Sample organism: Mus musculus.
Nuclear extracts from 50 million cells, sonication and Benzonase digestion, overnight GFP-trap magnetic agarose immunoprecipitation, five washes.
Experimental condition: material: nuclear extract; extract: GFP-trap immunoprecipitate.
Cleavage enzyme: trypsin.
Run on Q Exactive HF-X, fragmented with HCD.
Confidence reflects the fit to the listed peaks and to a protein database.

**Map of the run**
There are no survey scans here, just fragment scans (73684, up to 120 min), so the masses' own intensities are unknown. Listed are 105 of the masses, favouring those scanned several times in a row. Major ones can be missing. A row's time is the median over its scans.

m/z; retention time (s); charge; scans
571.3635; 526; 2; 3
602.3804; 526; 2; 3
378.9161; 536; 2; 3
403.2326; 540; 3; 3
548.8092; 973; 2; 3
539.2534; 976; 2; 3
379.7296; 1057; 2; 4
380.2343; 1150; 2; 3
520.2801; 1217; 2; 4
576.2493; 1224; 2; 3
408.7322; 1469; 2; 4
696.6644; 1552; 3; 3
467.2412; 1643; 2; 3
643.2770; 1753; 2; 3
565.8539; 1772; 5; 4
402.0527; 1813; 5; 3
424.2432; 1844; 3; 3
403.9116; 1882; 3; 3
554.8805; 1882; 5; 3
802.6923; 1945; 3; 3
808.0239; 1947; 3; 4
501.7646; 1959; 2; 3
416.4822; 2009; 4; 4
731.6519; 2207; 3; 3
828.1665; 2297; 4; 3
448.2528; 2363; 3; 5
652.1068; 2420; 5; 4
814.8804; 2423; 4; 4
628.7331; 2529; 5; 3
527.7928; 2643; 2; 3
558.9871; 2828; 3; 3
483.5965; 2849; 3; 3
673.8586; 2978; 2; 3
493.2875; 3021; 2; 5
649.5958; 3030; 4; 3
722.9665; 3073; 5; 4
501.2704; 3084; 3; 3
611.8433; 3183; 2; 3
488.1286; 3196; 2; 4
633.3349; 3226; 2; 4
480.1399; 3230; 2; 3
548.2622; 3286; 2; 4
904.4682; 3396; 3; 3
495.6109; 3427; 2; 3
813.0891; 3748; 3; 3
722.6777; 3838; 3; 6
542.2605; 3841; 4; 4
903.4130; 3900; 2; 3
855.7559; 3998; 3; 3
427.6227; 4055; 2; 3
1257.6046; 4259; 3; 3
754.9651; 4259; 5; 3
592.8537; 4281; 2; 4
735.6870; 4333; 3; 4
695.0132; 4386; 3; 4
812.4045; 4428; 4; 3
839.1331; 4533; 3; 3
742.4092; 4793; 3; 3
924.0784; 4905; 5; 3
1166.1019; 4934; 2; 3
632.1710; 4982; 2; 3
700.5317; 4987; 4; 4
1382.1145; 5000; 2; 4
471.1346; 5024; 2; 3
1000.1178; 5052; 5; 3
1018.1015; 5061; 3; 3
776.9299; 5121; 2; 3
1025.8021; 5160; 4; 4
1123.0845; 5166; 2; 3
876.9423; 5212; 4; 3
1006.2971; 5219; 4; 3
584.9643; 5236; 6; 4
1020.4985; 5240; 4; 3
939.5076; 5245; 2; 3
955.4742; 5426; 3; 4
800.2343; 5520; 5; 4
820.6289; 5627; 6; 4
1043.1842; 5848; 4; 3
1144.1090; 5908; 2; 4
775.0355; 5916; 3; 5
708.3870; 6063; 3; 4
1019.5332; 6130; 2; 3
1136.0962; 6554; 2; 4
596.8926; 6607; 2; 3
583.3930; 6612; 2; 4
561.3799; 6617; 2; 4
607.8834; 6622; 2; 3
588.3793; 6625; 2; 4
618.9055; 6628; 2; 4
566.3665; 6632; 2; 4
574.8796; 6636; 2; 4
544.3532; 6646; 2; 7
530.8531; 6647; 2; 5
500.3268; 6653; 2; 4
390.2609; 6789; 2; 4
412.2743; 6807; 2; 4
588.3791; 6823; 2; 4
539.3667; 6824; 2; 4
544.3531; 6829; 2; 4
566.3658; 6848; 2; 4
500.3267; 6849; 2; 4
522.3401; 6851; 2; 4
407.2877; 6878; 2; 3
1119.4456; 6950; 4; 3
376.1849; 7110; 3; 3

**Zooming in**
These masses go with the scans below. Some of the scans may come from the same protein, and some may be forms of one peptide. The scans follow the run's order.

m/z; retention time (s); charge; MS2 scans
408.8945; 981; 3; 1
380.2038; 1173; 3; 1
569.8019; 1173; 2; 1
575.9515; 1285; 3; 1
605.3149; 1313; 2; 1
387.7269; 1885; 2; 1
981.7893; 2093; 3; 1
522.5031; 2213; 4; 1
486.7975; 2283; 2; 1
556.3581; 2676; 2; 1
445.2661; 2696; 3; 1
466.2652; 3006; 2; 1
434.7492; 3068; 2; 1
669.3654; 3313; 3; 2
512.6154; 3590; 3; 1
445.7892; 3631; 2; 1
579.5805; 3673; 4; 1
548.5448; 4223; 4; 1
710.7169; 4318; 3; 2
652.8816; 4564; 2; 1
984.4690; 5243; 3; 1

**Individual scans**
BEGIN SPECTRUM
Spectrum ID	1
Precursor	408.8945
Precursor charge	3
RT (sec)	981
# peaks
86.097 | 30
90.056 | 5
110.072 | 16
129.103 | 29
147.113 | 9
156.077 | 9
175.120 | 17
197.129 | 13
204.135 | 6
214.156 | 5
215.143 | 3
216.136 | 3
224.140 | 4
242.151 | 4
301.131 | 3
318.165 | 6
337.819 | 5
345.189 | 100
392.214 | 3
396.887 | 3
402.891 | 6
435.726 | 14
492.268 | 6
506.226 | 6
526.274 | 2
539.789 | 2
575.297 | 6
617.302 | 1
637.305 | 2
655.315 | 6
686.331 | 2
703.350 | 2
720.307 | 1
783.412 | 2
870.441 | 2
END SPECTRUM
Potential peptides:
#1 QIISKEQGHGK	firm
Fragment assignments:
mz,ion
86.10,immonium L/I
129.10,y1-H2O+
110.07,immonium H
435.73,y8++
147.11,y1+
402.89,parent-H2O+++
204.14,y2+
655.32,y6+
492.27,y9++
214.16,a2+
242.15,b2+
224.14,b2-H2O+
392.21,y7++
870.44,y8+
539.79,b10++
637.31,y6-H2O+
526.27,y5+
783.41,y7+

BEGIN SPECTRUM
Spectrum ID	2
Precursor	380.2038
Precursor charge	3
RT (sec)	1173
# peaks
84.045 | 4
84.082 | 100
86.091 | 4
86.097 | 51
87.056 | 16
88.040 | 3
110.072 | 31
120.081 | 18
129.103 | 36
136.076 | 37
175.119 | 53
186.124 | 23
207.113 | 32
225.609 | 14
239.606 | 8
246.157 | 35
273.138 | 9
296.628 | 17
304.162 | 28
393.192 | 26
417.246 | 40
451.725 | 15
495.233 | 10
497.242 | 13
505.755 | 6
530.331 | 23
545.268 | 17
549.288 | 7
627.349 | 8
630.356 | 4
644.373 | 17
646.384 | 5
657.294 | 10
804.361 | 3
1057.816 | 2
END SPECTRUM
Potential peptides:
#1 KDNHNLIER	firm
Fragment assignments:
mz,ion
84.08,immonium K-NH3
175.12,y1+
86.10,immonium L/I
417.25,y3+
110.07,immonium H
304.16,y2+
530.33,y4+
644.37,y5+
296.63,b5-NH3++
87.06,immonium N
497.24,y8-NH3++
495.23,b4+
239.61,b4-NH3++
627.35,y5-NH3+
505.76,y8++
84.05,immonium E-H2O
88.04,immonium D

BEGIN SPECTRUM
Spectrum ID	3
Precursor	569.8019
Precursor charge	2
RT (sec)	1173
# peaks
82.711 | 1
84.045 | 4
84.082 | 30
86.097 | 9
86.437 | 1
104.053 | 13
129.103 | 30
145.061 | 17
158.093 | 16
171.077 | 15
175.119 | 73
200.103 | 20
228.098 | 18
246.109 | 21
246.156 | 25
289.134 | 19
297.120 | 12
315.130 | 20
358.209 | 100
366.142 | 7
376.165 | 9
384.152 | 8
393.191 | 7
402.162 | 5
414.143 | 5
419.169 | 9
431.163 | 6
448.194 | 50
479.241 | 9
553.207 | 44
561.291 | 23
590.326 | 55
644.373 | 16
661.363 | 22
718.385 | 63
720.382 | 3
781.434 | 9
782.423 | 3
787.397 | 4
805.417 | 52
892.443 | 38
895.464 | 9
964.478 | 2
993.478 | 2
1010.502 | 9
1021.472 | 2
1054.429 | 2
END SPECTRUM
Potential peptides:
#1 KDNHNLIER	firm
Fragment assignments:
mz,ion
175.12,y1+
84.08,immonium K-NH3
561.29,parent-NH3++
158.09,y1-NH3+
644.37,y5+
1010.50,y8+
781.43,y6+
86.10,immonium L/I
84.05,immonium E-H2O
993.48,y8-NH3+
964.48,b8+

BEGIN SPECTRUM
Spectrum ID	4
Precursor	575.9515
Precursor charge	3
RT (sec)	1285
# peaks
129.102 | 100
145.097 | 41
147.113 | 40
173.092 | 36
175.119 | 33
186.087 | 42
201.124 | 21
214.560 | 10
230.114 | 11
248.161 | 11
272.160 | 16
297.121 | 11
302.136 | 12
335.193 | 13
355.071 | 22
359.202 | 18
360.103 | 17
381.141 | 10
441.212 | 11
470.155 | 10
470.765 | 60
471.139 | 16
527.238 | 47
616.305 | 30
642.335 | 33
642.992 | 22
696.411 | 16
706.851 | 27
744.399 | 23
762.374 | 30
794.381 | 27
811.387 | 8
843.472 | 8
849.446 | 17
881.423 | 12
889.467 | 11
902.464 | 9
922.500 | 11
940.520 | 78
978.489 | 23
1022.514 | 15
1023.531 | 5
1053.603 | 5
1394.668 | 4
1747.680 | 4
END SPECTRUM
Potential peptides:
#1 ANQEDDIPVKGSHSTK	firm
Fragment assignments:
mz,ion
129.10,y1-H2O+
940.52,y9+
470.77,y9++
186.09,b2+
147.11,y1+
642.34,y12++
616.31,y6+
762.37,y14-NH3++
706.85,y13++
744.40,y7+
360.10,int(EDD)
335.19,y3+
248.16,y2+
922.50,y9-H2O+
297.12,b3-NH3+
843.47,y8+
1053.60,y10+

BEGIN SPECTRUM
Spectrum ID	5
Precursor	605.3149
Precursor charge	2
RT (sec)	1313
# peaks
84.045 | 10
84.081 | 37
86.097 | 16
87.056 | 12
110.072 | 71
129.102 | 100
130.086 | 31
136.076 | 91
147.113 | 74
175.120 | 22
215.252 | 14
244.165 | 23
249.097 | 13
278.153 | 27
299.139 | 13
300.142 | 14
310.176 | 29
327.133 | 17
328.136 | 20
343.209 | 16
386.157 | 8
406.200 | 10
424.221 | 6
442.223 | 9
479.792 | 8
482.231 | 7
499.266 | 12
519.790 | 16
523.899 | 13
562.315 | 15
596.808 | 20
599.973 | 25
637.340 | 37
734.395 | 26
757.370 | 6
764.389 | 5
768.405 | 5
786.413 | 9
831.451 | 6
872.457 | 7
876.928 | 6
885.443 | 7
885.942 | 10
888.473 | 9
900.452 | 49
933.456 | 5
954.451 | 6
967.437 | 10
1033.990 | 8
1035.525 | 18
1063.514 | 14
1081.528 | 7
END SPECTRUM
Potential peptides:
#1 VRNEISSNYK	firm
Fragment assignments:
mz,ion
129.10,y1-H2O+
136.08,immonium Y
147.11,y1+
900.45,b8+
84.08,immonium K-NH3
130.09,y1-NH3+
310.18,y2+
596.81,parent-NH3++
1035.53,a9+
86.10,immonium L/I
1063.51,b9+
87.06,immonium N
499.27,b4+
84.05,immonium E-H2O
786.41,b7+
872.46,a8+
482.23,b4-NH3+
424.22,y3+
954.45,y8+
768.41,b7-H2O+

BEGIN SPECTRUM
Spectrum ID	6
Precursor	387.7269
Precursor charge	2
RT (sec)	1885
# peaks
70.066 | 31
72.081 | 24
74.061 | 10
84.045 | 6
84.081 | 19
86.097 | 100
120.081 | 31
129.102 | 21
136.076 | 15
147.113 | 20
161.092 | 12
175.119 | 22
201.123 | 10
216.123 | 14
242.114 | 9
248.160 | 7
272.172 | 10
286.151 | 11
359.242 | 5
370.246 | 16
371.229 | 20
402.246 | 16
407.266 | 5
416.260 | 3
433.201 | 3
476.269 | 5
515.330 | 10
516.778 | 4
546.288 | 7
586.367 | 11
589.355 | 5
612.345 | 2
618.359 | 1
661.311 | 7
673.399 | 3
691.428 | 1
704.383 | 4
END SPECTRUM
Potential peptides:
#1 TSALGLGR	firm
Fragment assignments:
mz,ion
86.10,immonium L/I
175.12,y1+
402.25,y4+
161.09,a2+
586.37,y6+
515.33,y5+
74.06,a1+
242.11,b3-H2O+
673.40,y7+

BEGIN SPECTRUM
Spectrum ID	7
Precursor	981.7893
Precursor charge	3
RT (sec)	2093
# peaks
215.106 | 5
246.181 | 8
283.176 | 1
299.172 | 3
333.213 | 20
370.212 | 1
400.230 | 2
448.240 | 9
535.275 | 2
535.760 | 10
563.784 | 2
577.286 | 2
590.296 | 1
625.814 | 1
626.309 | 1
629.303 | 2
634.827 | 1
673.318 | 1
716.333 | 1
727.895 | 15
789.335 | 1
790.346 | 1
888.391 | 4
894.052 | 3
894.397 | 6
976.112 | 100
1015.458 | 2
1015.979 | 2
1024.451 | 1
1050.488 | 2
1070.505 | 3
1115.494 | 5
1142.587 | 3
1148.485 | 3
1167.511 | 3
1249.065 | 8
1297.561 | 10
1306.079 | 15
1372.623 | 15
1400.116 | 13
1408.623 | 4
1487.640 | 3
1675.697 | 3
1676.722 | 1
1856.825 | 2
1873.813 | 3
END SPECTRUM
Potential peptides: no reliable match

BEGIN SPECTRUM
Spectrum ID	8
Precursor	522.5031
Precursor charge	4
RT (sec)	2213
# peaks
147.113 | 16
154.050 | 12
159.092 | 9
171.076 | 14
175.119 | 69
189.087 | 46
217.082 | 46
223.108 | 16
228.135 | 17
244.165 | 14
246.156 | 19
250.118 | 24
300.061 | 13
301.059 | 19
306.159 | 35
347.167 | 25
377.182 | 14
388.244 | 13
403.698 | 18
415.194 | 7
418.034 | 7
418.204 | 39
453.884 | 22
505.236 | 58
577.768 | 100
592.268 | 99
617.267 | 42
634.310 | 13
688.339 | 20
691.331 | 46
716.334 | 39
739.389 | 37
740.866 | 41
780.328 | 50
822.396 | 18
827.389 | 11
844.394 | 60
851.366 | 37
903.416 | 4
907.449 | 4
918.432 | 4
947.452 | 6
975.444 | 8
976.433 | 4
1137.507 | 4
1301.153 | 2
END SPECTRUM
Potential peptides:
#1 SELNYVNIPHSNSEDGRR	good
Fragment assignments:
mz,ion
577.77,y10++
175.12,y1+
217.08,b2+
691.33,y12++
189.09,a2+
740.87,y13++
822.40,y14++
377.18,int(NYV)
634.31,y11++
388.24,y3+
1137.51,y10-NH3+

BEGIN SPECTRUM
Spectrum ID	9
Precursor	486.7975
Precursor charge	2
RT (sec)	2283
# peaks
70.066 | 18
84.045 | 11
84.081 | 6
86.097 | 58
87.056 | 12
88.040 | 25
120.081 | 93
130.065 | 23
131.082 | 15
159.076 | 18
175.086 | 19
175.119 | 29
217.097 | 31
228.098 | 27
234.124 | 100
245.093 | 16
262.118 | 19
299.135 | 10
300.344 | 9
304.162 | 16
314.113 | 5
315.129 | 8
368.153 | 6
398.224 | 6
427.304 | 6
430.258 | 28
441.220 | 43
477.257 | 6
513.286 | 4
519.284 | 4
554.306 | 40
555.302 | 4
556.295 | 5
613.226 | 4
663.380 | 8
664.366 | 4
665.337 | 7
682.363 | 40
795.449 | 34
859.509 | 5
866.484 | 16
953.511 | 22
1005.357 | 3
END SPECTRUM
Potential peptides: no reliable match
Part of the spectrum fits: NFSSASALQIHER, 3+, precursor 487.25. Ions: y1+ 175.12, b2+ 262.12, y2+ 304.16, y3+ 441.22, y4+ 554.31, y5+ 682.36, y6+ 795.45, y7+ 866.48, y8+ 953.51

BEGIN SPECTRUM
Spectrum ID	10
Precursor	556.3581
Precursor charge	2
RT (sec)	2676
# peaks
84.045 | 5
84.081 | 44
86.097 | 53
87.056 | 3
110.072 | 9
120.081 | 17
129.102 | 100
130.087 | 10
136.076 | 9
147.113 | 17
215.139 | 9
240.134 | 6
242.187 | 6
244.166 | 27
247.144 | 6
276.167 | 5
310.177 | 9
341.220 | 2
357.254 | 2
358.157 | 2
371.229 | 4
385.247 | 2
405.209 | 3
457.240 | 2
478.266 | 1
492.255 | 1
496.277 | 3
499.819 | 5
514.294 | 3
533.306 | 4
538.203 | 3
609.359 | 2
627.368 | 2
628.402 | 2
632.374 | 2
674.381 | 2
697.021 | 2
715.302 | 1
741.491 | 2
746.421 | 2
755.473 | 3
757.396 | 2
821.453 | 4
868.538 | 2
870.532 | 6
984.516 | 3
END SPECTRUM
Potential peptides:
#1 IKELGTLIPK	firm
Fragment assignments:
mz,ion
129.10,y1-H2O+
86.10,immonium L/I
84.08,immonium K-NH3
244.17,y2+
147.11,y1+
130.09,y1-NH3+
242.19,b2+
870.53,y8+
84.05,immonium E-H2O
499.82,y9++
371.23,b3+
755.47,b7+
628.40,y6+
741.49,y7+
385.25,int(LGTL)
357.25,y3+
868.54,b8+

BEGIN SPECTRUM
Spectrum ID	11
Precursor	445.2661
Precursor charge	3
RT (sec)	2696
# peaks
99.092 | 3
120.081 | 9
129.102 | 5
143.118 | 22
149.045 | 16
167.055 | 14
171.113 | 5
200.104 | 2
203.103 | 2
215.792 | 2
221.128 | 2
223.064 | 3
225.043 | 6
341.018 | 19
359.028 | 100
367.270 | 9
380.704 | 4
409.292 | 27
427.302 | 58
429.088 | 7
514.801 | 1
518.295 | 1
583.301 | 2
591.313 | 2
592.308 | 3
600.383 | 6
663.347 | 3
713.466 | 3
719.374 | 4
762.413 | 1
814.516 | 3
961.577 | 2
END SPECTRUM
Potential peptides:
#1 AVTTFTITVRPK	good
Fragment assignments:
mz,ion
143.12,a2+
120.08,immonium F
600.38,y5+
171.11,b2+
129.10,y1-H2O+
814.52,y7+
713.47,y6+
961.58,y8+

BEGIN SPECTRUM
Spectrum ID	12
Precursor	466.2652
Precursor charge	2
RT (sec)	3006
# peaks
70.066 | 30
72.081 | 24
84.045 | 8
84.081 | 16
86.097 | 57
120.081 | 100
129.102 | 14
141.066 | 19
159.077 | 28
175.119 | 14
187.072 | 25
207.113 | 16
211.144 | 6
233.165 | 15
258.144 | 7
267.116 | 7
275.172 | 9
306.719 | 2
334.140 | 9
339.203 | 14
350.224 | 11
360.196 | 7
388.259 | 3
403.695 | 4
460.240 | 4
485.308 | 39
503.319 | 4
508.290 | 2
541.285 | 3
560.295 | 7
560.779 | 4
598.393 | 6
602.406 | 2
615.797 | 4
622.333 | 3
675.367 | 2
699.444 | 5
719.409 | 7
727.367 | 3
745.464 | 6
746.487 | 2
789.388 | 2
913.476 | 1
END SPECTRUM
Potential peptides:
#1 GEFLPLQK	firm
Fragment assignments:
mz,ion
120.08,immonium F
86.10,immonium L/I
485.31,y4+
70.07,immonium P
159.08,a2+
187.07,b2+
84.08,immonium K-NH3
129.10,y1-H2O+
339.20,int(PLQ)
334.14,b3+
275.17,y2+
84.05,immonium E-H2O
258.14,y2-NH3+
211.14,int(LP)
598.39,y5+
745.46,y6+
388.26,y3+

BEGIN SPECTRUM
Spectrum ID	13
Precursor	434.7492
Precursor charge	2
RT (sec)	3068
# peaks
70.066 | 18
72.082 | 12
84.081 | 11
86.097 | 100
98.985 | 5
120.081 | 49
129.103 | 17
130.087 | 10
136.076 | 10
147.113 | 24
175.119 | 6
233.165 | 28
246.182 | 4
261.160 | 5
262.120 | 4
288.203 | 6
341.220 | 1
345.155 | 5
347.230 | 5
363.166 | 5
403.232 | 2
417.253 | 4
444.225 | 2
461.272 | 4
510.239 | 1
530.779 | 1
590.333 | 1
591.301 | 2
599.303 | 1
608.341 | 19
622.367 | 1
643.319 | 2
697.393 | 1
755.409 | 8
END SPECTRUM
Potential peptides:
#1 LFFNTVK	firm
Fragment assignments:
mz,ion
86.10,immonium L/I
120.08,immonium F
233.17,a2+
147.11,y1+
608.34,y5+
129.10,y1-H2O+
72.08,immonium V
84.08,immonium K-NH3
130.09,y1-NH3+
755.41,y6+
363.17,int(FNT)
261.16,b2+
347.23,y3+
345.16,int(FNT-H2O)
461.27,y4+
246.18,y2+
262.12,int(FN)
510.24,int(FFNT)
590.33,y5-H2O+

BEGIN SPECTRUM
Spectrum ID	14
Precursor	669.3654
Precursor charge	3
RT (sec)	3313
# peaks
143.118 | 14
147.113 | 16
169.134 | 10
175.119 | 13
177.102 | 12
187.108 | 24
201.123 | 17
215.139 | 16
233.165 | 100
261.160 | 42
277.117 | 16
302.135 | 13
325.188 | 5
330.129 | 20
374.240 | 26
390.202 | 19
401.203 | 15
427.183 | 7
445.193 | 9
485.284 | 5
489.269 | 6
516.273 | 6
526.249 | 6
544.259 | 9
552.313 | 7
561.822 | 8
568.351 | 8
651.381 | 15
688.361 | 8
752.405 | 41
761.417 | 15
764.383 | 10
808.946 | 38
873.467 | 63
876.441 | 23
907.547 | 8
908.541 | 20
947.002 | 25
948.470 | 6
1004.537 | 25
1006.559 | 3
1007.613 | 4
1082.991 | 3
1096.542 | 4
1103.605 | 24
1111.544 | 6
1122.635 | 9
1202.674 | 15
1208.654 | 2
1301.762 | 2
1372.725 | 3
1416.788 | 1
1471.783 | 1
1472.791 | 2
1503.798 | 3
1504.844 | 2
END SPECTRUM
Potential peptides:
#1 LFEISDVVVKDSGKDVGAK	firm
Fragment assignments:
mz,ion
233.17,a2+
873.47,y17++
261.16,b2+
752.41,y15++
808.95,y16++
374.24,y4+
1004.54,y10+
947.00,y18++
1103.61,y11+
876.44,y9+
390.20,b3+
201.12,y2-NH3+
277.12,int(FE)
147.11,y1+
1202.67,y12+
401.20,int(SDVV)
651.38,y13++
761.42,y8+
302.14,int(SDV)
445.19,int(EISD)
489.27,y5+
1503.80,y15+

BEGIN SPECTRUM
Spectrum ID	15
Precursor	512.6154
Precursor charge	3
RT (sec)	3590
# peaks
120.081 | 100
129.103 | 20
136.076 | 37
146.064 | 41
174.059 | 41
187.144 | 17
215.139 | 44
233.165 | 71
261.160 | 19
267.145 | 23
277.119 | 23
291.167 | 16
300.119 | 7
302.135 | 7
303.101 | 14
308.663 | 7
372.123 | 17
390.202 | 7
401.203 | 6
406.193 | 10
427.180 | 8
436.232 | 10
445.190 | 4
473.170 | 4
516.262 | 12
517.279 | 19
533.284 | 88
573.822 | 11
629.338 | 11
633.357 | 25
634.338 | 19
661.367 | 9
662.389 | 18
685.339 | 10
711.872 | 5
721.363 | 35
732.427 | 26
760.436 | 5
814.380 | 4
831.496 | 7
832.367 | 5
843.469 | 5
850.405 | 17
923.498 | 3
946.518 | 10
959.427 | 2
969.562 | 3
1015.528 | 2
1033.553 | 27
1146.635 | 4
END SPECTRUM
Relative to scan 14, the neutral mass is about 470.25 Da lighter. Recurring here: that scan's b2+ and b3+. Moved by the same mass: scan 14's y8+ to 291.17 (y3+ here), y9+ to 406.19 (y4+ here), y11+ to 633.36 (y6+ here), y12+ to 732.43 (y7+ here), y15+ to 1033.55 (y10+ here).
Potential peptides:
#1 LFEISDVVVKDSGK	firm
Fragment assignments:
mz,ion
120.08,immonium F
233.17,a2+
1033.55,y10+
732.43,y7+
633.36,y6+
277.12,int(FE)
129.10,y1-H2O+
517.28,y10++
261.16,b2+
291.17,y3+
629.34,y12-H2O++
573.82,y11++
406.19,y4+
946.52,y9+
831.50,y8+
302.14,int(SDV)
390.20,b3+
401.20,int(SDVV)
711.87,y13++
1146.64,y11+
445.19,int(EISD)

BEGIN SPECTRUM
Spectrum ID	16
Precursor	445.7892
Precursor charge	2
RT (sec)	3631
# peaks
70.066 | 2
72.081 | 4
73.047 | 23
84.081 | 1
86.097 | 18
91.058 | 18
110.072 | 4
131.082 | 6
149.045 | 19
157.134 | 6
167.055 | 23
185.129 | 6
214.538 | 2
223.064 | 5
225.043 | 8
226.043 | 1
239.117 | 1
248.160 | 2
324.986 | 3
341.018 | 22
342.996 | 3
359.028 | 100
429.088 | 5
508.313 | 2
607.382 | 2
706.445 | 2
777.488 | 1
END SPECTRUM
Potential peptides:
#1 LAVVLFTK	good
Fragment assignments:
mz,ion
86.10,immonium L/I
157.13,a2+
185.13,b2+
72.08,immonium V
248.16,y2+
508.31,y4+
706.45,y6+
607.38,y5+
777.49,y7+
84.08,immonium K-NH3

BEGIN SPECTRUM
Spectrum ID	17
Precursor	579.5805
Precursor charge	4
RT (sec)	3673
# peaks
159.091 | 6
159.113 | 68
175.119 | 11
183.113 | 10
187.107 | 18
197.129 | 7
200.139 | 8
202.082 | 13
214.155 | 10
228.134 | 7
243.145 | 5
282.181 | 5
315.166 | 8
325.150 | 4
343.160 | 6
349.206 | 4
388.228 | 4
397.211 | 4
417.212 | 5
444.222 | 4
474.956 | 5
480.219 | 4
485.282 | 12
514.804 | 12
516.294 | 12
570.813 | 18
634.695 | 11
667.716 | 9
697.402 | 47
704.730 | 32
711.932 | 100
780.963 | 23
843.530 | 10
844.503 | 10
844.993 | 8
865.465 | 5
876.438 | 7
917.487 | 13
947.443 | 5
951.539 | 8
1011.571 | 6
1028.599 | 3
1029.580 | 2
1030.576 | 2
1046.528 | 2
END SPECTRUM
Potential peptides:
#1 SVQVDVQHPALIPVLRPYQR	good
Fragment assignments:
mz,ion
711.93,y12++
159.11,a2+
187.11,b2+
514.80,y8++
175.12,y1+
634.70,y16+++
667.72,y17+++
951.54,y16++
200.14,int(VQ-CO)
315.17,b3+
228.13,int(VQ)
197.13,int(PV)
1011.57,y8-NH3+
343.16,int(QVD)
282.18,int(PAL)
474.96,y12+++
480.22,int(DVQH)
397.21,b4-NH3+
1028.60,y8+

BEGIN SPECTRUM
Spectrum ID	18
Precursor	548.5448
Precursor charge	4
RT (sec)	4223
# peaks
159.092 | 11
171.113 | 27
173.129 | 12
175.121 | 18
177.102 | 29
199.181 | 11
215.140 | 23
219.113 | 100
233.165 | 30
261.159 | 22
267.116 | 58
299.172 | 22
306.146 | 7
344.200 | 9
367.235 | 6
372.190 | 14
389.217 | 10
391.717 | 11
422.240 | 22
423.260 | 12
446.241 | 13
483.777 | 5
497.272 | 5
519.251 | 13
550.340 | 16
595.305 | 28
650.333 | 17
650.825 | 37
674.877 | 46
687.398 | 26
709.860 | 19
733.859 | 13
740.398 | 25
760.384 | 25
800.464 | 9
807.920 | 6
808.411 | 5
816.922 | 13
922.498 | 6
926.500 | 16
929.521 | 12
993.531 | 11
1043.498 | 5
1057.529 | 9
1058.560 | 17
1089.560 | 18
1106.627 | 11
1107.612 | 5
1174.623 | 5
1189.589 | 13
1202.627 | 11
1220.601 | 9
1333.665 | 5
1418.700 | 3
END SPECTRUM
Potential peptides:
#1 GLQFLLTTQMEELHKFQK	firm
Fragment assignments:
mz,ion
650.83,y10-NH3++
595.31,y9++
171.11,b2+
687.40,y5+
760.38,y12++
422.24,y3+
299.17,b3+
709.86,y11++
1058.56,y8+
650.33,y10-H2O++
550.34,y4+
446.24,b4+
1189.59,y9+
816.92,y13++
929.52,y7+
389.22,int(LQF)
800.46,y6+
344.20,y5++
807.92,y13-H2O++
808.41,y13-NH3++
1418.70,y11+
Likely interfering peptide: YMELLALRDDYIK, 3+, precursor 548.29. Ions: y3+ 423.26, y7+ 922.50, y8+ 993.53, y9+ 1106.63, b10+ 1220.60

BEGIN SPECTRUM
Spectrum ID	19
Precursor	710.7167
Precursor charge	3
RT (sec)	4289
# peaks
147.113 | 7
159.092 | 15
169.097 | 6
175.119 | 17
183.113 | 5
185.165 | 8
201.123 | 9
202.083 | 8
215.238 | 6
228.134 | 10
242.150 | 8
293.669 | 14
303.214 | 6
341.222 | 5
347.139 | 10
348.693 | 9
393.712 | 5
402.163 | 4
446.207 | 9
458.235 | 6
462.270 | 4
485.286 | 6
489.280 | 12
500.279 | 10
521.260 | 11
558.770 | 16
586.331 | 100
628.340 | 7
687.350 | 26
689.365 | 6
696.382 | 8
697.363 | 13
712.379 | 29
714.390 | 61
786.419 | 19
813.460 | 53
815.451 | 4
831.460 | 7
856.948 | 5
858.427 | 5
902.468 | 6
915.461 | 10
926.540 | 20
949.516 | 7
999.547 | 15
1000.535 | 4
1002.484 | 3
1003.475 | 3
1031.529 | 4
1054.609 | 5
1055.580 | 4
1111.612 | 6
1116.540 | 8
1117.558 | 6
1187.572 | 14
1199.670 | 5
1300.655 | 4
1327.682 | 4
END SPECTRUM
Potential peptides:
#1 LCLNATKALTMLAEAPEGRK	speculative
Fragment assignments:
mz,ion
586.33,y5+
786.42,y7+
293.67,y5++
489.28,y4+
147.11,y1+
303.21,y2+
393.71,y7++
815.45,b8+

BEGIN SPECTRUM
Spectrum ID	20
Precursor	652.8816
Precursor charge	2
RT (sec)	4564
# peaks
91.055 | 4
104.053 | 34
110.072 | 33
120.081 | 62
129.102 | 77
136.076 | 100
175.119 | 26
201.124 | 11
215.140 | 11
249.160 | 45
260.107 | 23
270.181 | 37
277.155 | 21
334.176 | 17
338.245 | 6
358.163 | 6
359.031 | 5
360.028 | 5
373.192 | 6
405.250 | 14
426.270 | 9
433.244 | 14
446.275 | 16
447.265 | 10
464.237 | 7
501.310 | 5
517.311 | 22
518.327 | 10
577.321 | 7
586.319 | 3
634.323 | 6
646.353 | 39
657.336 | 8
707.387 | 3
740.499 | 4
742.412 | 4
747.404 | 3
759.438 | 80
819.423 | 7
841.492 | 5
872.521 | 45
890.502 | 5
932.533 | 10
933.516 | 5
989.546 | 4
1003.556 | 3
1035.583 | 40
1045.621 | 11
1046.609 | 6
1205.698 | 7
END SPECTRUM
Potential peptides:
#1 VGIYILEAGLTR	firm
Fragment assignments:
mz,ion
136.08,immonium Y
759.44,y7+
129.10,a2+
249.16,int(IY-CO)
872.52,y8+
1035.58,y9+
646.35,y6+
270.18,b3+
175.12,y1+
517.31,y5+
277.16,int(IY)
334.18,int(GIY)
446.28,y4+
433.24,b4+
405.25,a4+
215.14,int(LT)
1205.70,y11+
841.49,b8-H2O+
742.41,y7-NH3+

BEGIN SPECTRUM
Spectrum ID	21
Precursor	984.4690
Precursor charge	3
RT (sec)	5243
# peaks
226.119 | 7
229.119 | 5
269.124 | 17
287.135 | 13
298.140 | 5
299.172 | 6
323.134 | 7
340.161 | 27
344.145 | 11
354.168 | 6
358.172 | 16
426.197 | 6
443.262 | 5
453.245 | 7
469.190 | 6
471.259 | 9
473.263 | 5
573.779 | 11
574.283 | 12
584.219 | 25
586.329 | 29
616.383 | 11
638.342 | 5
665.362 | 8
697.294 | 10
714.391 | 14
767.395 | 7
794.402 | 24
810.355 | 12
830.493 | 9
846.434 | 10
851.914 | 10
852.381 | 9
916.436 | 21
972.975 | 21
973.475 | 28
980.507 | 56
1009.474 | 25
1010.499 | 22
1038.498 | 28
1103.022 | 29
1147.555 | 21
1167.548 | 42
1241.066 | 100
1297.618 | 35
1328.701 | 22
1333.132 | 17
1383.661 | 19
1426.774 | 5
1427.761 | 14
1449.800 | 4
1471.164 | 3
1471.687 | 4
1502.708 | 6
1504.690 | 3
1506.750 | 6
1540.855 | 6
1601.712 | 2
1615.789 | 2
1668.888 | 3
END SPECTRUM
Potential peptides:
#1 GQTAIFEEMIEDEEGLVDDRVPTTTR	firm
Fragment assignments:
mz,ion
1241.07,y21++
1167.55,y20++
1297.62,y22++
1103.02,y19++
973.48,y17++ iso1
1038.50,y18++
340.16,b4-H2O+
794.40,y14++
972.98,y17++
916.44,y16++
1383.66,y24++
1333.13,y23++
269.12,b3-H2O+
358.17,b4+
287.14,b3+
851.91,y15++
471.26,b5+
830.49,y7+
665.36,y12++
453.25,b5-H2O+
473.26,y8++
443.26,a5+

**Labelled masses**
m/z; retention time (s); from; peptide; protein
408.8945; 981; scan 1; QIISKEQGHGK; Farsb
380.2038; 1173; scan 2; KDNHNLIER; Tfe3 (or a close relative)
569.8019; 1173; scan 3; KDNHNLIER; Tfe3 (or a close relative)
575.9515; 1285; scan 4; ANQEDDIPVKGSHSTK; Shprh
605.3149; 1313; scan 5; VRNEISSNYK; Shprh
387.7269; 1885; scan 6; TSALGLGR; Mycn
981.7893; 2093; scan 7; unassigned; -
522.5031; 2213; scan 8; SELNYVNIPHSNSEDGRR; Shprh
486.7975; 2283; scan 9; unassigned; -
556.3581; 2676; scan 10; IKELGTLIPK; Tfe3 (or a close relative)
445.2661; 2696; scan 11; AVTTFTITVRPK; Mycn
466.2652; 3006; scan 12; GEFLPLQK; Shprh
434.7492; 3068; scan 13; LFFNTVK; Shprh
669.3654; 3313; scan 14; LFEISDVVVKDSGKDVGAK; Farsb
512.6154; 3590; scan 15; LFEISDVVVKDSGK; Farsb
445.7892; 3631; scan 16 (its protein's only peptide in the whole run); LAVVLFTK; Rdh13 (rests on one peptide)
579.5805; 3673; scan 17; SVQVDVQHPALIPVLRPYQR; Shprh
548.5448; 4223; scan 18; GLQFLLTTQMEELHKFQK; Shprh
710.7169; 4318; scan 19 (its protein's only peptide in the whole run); LCLNATKALTMLAEAPEGRK (only a guess); Rsph14, if the peptide is right (rests on one peptide)
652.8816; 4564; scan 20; VGIYILEAGLTR; Shprh
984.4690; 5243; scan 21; GQTAIFEEMIEDEEGLVDDRVPTTTR; Shprh

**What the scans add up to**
- Scans 1, 14 and 15: 3 peptides of Phenylalanine--tRNA ligase beta subunit (Farsb, Q9WUA2). These scans cover residues 43-53 and 474-492 of its 589 residues.
- Scans 2, 3 and 10: 2 peptides of Transcription factor E3 (Tfe3, Q64092). These scans cover residues 347-355 and 365-374 of its 572 residues. Each could also come from a close relative.
- Scans 4, 5, 8, 12, 13, 17, 18, 20 and 21: 9 peptides of E3 ubiquitin-protein ligase SHPRH (Shprh, Q7TPQ3). These scans cover residues 207-218, 285-304, 768-785, 980-987, 1153-1162, 1179-1196, 1248-1280 and 1487-1502 of its 1674 residues.
- Scans 6 and 11: 2 peptides of N-myc proto-oncogene protein (Mycn, P03966). These scans cover residues 291-310 of its 462 residues.